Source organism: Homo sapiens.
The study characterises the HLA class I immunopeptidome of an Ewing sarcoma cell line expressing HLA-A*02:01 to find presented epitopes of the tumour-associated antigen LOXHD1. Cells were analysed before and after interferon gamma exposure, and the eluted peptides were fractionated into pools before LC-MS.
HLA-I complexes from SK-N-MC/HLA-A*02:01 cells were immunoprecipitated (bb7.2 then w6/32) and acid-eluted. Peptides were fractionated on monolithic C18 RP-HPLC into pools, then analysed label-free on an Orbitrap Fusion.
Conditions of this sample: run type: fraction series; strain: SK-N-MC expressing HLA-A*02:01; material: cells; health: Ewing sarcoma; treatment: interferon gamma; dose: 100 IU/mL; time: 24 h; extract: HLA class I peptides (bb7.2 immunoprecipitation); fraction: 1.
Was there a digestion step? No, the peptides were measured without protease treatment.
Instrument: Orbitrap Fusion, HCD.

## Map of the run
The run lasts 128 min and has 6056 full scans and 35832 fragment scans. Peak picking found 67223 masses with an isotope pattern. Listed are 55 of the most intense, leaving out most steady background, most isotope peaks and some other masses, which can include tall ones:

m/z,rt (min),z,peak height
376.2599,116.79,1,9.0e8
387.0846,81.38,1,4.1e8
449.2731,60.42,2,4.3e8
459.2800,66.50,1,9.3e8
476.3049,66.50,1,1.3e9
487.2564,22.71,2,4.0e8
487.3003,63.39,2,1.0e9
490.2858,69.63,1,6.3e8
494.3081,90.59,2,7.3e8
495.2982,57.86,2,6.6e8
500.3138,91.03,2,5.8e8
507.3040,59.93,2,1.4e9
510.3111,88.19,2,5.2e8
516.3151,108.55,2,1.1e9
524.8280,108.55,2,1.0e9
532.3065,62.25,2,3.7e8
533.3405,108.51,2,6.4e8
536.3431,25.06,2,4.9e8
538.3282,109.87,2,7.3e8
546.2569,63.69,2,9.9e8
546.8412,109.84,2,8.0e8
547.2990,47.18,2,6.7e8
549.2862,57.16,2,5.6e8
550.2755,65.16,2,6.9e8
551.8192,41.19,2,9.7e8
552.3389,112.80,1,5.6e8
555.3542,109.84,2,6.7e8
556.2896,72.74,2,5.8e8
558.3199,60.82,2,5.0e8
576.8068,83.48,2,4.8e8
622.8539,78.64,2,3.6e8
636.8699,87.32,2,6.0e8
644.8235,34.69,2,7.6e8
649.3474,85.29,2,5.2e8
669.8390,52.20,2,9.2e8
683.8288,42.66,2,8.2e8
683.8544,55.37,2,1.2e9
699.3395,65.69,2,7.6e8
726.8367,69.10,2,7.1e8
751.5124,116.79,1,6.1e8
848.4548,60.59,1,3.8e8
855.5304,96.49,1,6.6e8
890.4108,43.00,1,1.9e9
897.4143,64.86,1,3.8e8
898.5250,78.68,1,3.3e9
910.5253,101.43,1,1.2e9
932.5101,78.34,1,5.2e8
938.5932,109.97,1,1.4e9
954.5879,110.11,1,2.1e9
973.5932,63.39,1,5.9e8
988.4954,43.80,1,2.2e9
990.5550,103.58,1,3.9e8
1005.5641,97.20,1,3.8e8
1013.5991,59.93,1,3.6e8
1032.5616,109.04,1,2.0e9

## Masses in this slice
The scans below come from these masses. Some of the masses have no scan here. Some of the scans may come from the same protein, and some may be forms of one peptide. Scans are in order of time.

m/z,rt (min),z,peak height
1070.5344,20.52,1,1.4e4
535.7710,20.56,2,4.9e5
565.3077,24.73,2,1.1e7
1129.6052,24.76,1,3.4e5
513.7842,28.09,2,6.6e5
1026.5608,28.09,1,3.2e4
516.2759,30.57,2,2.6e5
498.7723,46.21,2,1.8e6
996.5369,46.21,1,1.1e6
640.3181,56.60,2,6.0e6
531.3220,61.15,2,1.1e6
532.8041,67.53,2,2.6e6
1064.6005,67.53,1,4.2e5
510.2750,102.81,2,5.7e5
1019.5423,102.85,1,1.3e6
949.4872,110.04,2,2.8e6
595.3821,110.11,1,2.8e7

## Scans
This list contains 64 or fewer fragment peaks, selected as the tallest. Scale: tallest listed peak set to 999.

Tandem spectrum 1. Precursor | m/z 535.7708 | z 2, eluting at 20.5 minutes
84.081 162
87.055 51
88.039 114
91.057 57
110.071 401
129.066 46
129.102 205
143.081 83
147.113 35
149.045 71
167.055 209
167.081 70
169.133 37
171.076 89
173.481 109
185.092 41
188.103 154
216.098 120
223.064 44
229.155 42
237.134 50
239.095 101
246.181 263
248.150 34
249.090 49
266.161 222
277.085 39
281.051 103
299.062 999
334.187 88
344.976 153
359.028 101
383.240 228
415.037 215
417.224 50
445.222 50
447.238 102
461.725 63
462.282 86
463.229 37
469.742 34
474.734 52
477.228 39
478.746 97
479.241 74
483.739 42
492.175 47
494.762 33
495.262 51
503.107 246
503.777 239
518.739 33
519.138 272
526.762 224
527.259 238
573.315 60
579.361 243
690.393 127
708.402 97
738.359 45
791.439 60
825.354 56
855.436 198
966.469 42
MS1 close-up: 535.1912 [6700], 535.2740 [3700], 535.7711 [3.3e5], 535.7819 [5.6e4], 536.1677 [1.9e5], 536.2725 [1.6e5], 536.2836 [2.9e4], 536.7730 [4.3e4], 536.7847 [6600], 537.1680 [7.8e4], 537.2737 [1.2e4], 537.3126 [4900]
Fragment annotation:
110.071  H immonium
246.181  y2
579.361  y5
527.259  precursor-NH3 2+
383.240  y3
526.762  precursor-H2O 2+
855.436  y7
84.081  K-NH3 immonium
188.103  a2
690.393  y6-H2O
216.098  b2
478.746  y8 2+
708.402  y6
334.187  int PVH
462.282  int PVHK
791.439  y7-CH4SO
825.354  b7
87.055  a1
492.175  b4
229.155  y2-NH3
477.228  b8 2+
463.229  int EPVH
469.742  y8-H2O 2+
Best candidate: NTM(ox)EPVHKV
Estimated probability: 99%
Source protein: HMG box transcription factor BBX (BBX, Q8WY36)

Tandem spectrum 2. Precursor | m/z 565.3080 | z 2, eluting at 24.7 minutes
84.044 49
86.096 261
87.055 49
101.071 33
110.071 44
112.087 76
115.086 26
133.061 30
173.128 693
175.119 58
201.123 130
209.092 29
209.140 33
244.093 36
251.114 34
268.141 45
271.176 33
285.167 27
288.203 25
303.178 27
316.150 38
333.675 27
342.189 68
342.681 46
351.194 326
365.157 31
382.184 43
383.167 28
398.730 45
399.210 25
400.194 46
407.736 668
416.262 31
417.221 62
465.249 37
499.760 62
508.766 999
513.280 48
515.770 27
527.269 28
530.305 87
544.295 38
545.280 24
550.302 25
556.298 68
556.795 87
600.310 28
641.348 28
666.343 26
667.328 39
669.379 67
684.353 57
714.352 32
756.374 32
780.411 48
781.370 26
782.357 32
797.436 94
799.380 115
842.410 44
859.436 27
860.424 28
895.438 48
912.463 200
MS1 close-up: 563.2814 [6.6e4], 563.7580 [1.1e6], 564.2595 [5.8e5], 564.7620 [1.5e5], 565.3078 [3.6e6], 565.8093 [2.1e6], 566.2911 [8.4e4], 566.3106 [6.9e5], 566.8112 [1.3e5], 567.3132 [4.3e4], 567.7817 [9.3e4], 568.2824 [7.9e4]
Fragment annotation:
173.128  a2
407.736  y6 2+
86.096  L/I immonium
912.463  y7-NH3
201.123  b2
797.436  y6-NH3
530.305  y4
556.795  precursor-NH3 2+
112.087  R-NH3 immonium
556.298  precursor-H2O 2+
669.379  y5-NH3
499.760  b8 2+
87.055  N immonium
84.044  Q-NH3 immonium
513.280  y4-NH3
400.194  int DQR
842.410  b7
316.150  b3
465.249  y7 2+
244.093  int DQ
101.071  Q immonium
271.176  y2-NH3
714.352  b6
416.262  y3
600.310  b5
527.269  int QRNQ
285.167  int QR
288.203  y2
399.210  int QRN
Best candidate: SLDQRNQRL
Estimated probability: 99%
Source protein: COP9 signalosome complex subunit 7a (COPS7A, Q9UBW8)

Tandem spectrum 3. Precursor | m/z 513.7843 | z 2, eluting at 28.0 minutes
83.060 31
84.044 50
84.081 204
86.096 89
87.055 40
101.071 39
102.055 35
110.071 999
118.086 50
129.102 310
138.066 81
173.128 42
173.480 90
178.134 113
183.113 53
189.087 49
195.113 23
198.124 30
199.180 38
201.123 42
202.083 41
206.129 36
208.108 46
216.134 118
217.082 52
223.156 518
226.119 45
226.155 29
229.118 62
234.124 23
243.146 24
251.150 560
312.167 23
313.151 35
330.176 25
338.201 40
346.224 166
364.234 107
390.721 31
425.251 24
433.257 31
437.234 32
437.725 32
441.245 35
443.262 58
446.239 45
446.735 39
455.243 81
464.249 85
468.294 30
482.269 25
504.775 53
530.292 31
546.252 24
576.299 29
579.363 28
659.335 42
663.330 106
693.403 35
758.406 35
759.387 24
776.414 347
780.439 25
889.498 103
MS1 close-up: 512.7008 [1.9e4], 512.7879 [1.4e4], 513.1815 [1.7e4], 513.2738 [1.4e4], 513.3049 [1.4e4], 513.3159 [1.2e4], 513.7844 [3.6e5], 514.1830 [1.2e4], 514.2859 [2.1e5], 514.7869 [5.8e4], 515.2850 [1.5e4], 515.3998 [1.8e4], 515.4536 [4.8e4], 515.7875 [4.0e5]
Fragment annotation:
110.071  H immonium
251.150  b2
223.156  a2
776.414  y7
84.081  K-NH3 immonium
346.224  b3-H2O
216.134  int SK
364.234  b3
663.330  y6
889.498  y8
86.096  L/I immonium
455.243  b8 2+
229.118  y2-H2O
443.262  int ISKN
183.113  int IS-H2O
504.775  precursor-H2O 2+
217.082  int SE
118.086  y1
84.044  E-H2O immonium
189.087  int SE-CO
446.239  b8-H2O 2+
201.123  int IS
173.128  int IS-CO
202.083  int NS
87.055  N immonium
338.201  b6-H2O 2+
102.055  E immonium
693.403  b6
758.406  y7-H2O
433.257  b4-H2O
390.721  b7 2+
198.124  int SK-H2O
576.299  y5
579.363  b5
330.176  int SKN
780.439  b7
759.387  y7-NH3
243.146  int KN
312.167  int SKN-H2O
Best candidate: HLISKNSEV
Estimated probability: 99%
Source protein: T-cell activation Rho GTPase-activating protein (TAGAP, Q8N103)

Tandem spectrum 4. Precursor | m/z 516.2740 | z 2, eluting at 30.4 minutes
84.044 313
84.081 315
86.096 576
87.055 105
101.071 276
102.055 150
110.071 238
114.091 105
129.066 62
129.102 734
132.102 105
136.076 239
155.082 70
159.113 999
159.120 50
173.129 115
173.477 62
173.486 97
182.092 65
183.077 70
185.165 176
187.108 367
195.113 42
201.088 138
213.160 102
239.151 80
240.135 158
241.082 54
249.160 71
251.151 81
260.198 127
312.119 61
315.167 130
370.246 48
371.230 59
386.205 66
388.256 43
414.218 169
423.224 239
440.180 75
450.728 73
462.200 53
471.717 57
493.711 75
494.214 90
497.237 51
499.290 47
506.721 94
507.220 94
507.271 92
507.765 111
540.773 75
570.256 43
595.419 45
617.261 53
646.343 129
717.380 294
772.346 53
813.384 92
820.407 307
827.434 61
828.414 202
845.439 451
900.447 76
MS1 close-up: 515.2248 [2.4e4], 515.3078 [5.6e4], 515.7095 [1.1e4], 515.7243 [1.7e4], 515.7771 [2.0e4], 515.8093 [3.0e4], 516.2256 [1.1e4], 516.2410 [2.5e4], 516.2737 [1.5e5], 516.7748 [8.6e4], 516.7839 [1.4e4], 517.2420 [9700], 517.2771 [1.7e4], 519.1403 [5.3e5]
Fragment annotation:
159.113  a2
86.096  L/I immonium
845.439  y7
187.108  b2
84.081  K-NH3 immonium
84.044  E-H2O immonium
717.380  y6
101.071  Q immonium
423.224  y7 2+
828.414  y7-NH3
414.218  y7-H2O 2+
102.055  E immonium
201.088  int AE
315.167  b3
646.343  y5
260.198  y2
507.765  precursor-NH3 2+
114.091  y1-H2O
132.102  y1
507.271  precursor-H2O 2+
900.447  b8
450.728  b8 2+
183.077  int AE-H2O
386.205  b4
827.434  y7-H2O
371.230  y3-NH3
772.346  b7
497.237  b5-H2O
370.246  y3-H2O
499.290  y4-H2O
388.256  y3
Best candidate: SVQAEEQKL
Estimated probability: 99%
Source protein: Myc proto-oncogene protein (MYC, P01106)

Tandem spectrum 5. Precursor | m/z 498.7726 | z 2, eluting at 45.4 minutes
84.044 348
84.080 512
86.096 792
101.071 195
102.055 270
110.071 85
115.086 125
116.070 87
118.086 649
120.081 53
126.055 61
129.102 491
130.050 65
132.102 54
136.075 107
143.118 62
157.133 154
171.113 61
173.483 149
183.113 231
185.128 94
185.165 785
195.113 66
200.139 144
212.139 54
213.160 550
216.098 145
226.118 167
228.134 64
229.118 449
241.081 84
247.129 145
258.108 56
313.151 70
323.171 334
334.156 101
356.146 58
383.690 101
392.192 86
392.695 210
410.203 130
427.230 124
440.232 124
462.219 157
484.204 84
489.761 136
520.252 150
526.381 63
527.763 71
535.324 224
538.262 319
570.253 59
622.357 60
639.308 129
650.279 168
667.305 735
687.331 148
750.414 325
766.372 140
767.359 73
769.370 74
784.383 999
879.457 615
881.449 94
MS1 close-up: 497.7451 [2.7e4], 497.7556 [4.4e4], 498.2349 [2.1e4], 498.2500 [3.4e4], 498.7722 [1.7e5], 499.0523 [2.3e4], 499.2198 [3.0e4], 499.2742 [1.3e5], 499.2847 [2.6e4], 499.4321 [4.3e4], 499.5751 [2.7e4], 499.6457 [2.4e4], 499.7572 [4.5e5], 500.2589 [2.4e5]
Fragment annotation:
784.383  y7
86.096  L/I immonium
185.165  a2
667.305  int PPQSQE
118.086  y1
879.457  b8
213.160  b2
229.118  y2-H2O
84.044  E-H2O immonium
323.171  int PPQ
750.414  b7
538.262  int PPQSQ
102.055  E immonium
535.324  b5
101.071  Q immonium
226.118  int PQ
462.219  y4
687.331  y6
216.098  int QS
247.129  y2
766.372  y7-H2O
489.761  precursor-H2O 2+
410.203  int PPQS
767.359  y7-NH3
313.151  int PQS
195.113  int PP
622.357  b6
570.253  int PQSQE
258.108  int QE
Best candidate: VLPPQSQEV
Estimated probability: 99%
Source protein: Oxaloacetate tautomerase FAHD2B, mitochondrial (FAHD2B, Q6P2I3) (or a close relative)

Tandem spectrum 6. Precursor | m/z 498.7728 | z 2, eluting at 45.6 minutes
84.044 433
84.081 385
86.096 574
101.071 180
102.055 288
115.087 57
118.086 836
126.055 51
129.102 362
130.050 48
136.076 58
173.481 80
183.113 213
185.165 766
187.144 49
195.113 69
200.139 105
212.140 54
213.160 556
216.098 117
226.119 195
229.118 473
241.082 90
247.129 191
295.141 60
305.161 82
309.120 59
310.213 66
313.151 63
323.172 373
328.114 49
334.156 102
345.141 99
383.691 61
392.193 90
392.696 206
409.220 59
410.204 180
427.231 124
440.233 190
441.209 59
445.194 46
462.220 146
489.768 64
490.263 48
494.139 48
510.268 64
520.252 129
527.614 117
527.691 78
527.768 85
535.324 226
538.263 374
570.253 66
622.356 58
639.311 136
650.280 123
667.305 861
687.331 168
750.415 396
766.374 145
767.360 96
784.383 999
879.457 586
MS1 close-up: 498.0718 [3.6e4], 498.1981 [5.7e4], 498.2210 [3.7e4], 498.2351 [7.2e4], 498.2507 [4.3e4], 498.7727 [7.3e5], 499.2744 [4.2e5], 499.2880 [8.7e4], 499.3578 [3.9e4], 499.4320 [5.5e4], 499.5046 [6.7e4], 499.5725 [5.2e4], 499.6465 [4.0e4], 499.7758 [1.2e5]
Same precursor as scan 5 and at about the same time. Shared peaks include scan 5's b6, b7, b8, y1, y2, y4, y6 and y7.
Fragment annotation:
784.383  y7
667.305  int PPQSQE
118.086  y1
185.165  a2
879.457  b8
86.096  L/I immonium
213.160  b2
229.118  y2-H2O
84.044  E-H2O immonium
750.415  b7
538.263  int PPQSQ
323.172  int PPQ
102.055  E immonium
535.324  b5
226.119  int PQ
247.129  y2
410.204  int PPQS
101.071  Q immonium
687.331  y6
462.220  y4
766.374  y7-H2O
216.098  int QS
345.141  int SQE
767.360  y7-NH3
195.113  int PP
570.253  int PQSQE
310.213  b3
489.768  precursor-H2O 2+
313.151  int PQS
295.141  int PQS-H2O
441.209  int PQSQ
622.356  b6
490.263  precursor-NH3 2+
445.194  y4-NH3
Best candidate: VLPPQSQEV
Estimated probability: 99%
Source protein: Oxaloacetate tautomerase FAHD2B, mitochondrial (FAHD2B, Q6P2I3) (or a close relative)

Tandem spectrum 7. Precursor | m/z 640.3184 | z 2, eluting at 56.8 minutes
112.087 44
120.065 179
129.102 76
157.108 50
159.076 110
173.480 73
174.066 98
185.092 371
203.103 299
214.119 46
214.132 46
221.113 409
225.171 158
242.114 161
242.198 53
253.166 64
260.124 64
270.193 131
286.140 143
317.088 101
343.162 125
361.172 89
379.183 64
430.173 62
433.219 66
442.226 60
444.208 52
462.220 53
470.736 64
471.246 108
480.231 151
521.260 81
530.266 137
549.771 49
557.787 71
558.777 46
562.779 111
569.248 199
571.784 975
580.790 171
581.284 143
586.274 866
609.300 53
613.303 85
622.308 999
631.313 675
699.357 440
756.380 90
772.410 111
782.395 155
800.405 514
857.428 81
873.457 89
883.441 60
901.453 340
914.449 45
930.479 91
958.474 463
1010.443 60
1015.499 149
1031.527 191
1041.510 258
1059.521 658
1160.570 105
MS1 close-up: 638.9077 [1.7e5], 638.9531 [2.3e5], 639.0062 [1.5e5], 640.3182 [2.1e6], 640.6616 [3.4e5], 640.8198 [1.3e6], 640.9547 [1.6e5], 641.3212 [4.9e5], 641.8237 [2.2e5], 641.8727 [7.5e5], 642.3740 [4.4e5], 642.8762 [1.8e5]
Fragment annotation: no ion series assigned
Best candidate: no confident match

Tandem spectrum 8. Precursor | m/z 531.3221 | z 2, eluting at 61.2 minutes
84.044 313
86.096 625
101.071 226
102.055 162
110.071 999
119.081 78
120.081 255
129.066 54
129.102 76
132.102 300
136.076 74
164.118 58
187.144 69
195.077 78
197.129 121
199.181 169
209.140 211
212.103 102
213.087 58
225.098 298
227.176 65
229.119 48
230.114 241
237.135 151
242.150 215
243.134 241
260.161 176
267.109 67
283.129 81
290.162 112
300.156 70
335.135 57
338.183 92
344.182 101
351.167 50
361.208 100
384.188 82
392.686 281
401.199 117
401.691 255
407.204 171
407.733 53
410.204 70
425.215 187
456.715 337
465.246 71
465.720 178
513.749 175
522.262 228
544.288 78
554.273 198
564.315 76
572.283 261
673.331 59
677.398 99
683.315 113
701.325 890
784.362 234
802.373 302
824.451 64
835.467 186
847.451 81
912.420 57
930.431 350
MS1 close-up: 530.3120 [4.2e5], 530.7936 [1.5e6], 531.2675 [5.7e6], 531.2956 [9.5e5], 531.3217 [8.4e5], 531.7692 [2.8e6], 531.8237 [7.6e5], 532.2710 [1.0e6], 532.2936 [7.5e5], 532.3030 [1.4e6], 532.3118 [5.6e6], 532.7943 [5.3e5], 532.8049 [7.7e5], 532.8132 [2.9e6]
Fragment annotation: no ion series assigned
Best candidate: no reliable match
Part of the spectrum fits: HSLSFETQL [z=2] - y1 132.102, b2 225.098, y2 260.161, b3 338.183, y3 361.208, b4 425.215, b5 572.283, b6 701.325, b7 802.373, b8 930.431

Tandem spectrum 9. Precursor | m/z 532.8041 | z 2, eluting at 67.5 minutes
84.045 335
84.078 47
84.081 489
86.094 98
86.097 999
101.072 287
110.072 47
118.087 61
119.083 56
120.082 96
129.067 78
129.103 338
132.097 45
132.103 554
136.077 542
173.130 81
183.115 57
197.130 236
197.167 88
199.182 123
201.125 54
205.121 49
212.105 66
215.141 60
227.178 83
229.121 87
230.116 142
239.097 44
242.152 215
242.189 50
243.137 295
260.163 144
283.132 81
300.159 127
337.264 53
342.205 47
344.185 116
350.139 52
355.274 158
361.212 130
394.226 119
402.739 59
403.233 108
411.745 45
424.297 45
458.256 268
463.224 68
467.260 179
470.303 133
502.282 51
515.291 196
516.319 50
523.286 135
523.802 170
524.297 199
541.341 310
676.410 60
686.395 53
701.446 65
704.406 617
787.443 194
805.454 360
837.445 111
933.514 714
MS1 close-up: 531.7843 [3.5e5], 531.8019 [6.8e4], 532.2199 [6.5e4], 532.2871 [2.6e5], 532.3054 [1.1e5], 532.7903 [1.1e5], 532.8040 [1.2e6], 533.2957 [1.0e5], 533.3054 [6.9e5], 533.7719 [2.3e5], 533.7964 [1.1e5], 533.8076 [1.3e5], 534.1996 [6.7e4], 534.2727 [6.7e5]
Fragment annotation:
86.097  L/I immonium
933.514  b8
704.406  b6
132.103  y1
136.077  Y immonium
84.081  K-NH3 immonium
805.454  b7
84.045  Q-NH3 immonium
541.341  b5
243.137  y2-NH3
101.072  Q immonium
458.256  b8-H2O 2+
242.152  y2-H2O
524.297  precursor-NH3 2+
787.443  b7-H2O
467.260  b8 2+
523.802  precursor-H2O 2+
355.274  b3
260.163  y2
230.116  int TQ
470.303  b4
361.212  y3
300.159  int LDA
199.182  int LL-CO
394.226  b7-H2O 2+
344.185  y3-NH3
403.233  b7 2+
229.121  int LD
227.178  int LL
463.224  int LDAY
212.105  int TQ-H2O
676.410  a6
201.125  int LD-CO
686.395  b6-H2O
337.264  b3-H2O
350.139  int DAY
242.189  b2
342.205  int LLD
Best candidate: KLLDAYTQI
Estimated probability: 99%
Source protein: M-phase phosphoprotein 9 (MPHOSPH9, Q99550)

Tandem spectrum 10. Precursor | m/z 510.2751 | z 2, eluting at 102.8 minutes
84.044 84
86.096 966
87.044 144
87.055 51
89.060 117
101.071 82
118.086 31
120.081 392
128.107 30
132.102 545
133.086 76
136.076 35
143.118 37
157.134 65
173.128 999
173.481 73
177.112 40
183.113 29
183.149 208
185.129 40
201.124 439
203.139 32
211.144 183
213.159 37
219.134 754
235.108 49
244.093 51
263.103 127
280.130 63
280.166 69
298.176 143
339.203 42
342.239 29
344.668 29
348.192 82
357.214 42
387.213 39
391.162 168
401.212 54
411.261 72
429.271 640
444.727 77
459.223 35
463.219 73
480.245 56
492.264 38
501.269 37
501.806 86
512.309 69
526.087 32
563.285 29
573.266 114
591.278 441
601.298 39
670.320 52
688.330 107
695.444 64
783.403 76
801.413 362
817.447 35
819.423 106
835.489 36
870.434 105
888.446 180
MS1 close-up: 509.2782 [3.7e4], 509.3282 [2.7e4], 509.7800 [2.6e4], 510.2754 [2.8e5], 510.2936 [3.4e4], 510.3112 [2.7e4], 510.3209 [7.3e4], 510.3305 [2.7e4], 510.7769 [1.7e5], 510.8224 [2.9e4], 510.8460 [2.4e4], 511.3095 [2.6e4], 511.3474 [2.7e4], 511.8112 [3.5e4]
Fragment annotation:
173.128  a2
86.096  L/I immonium
219.134  y2
429.271  y4
132.102  y1
591.278  b5
201.124  b2
120.081  F immonium
801.413  b7
183.149  int PL-CO
211.144  int PL
888.446  b8
391.162  int FDQ
298.176  int PLS
263.103  int FD
573.266  b5-H2O
688.330  b6
819.423  y7
870.434  b8-H2O
84.044  Q-NH3 immonium
348.192  b3
101.071  Q immonium
783.403  b7-H2O
463.219  b4
411.261  y4-H2O
280.166  int PLS-H2O
670.320  b6-H2O
244.093  int DQ
235.108  int FD-CO
339.203  int QPL
501.269  precursor-H2O 2+
183.113  b2-H2O
563.285  a5
Best candidate: SLFDQPLSI
Estimated probability: 99%
Source protein: T-cell activation Rho GTPase-activating protein (TAGAP, Q8N103)

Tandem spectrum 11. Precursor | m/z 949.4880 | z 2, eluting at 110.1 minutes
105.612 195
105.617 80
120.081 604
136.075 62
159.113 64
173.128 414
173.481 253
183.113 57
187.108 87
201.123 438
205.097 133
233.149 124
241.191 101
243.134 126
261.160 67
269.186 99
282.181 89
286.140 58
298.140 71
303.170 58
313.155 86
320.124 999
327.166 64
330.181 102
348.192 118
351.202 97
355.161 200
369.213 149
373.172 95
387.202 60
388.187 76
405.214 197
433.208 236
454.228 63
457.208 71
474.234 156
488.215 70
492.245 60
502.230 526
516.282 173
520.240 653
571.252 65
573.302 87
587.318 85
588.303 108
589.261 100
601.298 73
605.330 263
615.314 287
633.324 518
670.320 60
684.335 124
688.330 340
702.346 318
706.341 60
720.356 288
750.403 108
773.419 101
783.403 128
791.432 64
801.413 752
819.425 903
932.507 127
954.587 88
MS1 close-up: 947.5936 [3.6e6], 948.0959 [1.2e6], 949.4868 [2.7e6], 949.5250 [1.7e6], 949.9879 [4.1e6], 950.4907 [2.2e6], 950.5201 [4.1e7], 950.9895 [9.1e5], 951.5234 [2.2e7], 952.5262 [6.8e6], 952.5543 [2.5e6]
Fragment annotation: no ion series assigned
Best candidate: none found

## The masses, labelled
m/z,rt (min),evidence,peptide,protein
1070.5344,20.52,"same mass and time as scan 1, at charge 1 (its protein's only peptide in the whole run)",NTM(ox)EPVHKV,BBX (rests on one peptide)
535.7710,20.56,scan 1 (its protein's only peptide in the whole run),NTM(ox)EPVHKV,BBX (rests on one peptide)
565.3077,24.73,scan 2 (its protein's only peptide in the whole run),SLDQRNQRL,COPS7A (rests on one peptide)
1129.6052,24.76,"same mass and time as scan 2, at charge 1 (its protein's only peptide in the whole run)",SLDQRNQRL,COPS7A (rests on one peptide)
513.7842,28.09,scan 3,HLISKNSEV,TAGAP
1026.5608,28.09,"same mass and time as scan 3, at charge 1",HLISKNSEV,TAGAP
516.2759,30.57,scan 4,SVQAEEQKL,MYC
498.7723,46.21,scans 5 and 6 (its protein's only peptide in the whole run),VLPPQSQEV,FAHD2B (or a close relative) (rests on one peptide)
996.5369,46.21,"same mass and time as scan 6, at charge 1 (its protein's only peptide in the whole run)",VLPPQSQEV,FAHD2B (or a close relative) (rests on one peptide)
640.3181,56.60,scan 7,unlabelled,-
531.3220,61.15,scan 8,unlabelled,-
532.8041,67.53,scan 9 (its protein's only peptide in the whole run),KLLDAYTQI,MPHOSPH9 (rests on one peptide)
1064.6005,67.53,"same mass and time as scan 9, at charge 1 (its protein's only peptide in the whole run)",KLLDAYTQI,MPHOSPH9 (rests on one peptide)
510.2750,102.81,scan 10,SLFDQPLSI,TAGAP
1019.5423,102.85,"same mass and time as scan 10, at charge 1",SLFDQPLSI,TAGAP
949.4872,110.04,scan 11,unlabelled,-
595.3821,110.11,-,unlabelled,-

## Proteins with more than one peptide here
- Scans 3 and 10: 2 peptides of T-cell activation Rho GTPase-activating protein (TAGAP, Q8N103). These scans cover residues 84-92 and 217-225 of its 731 residues.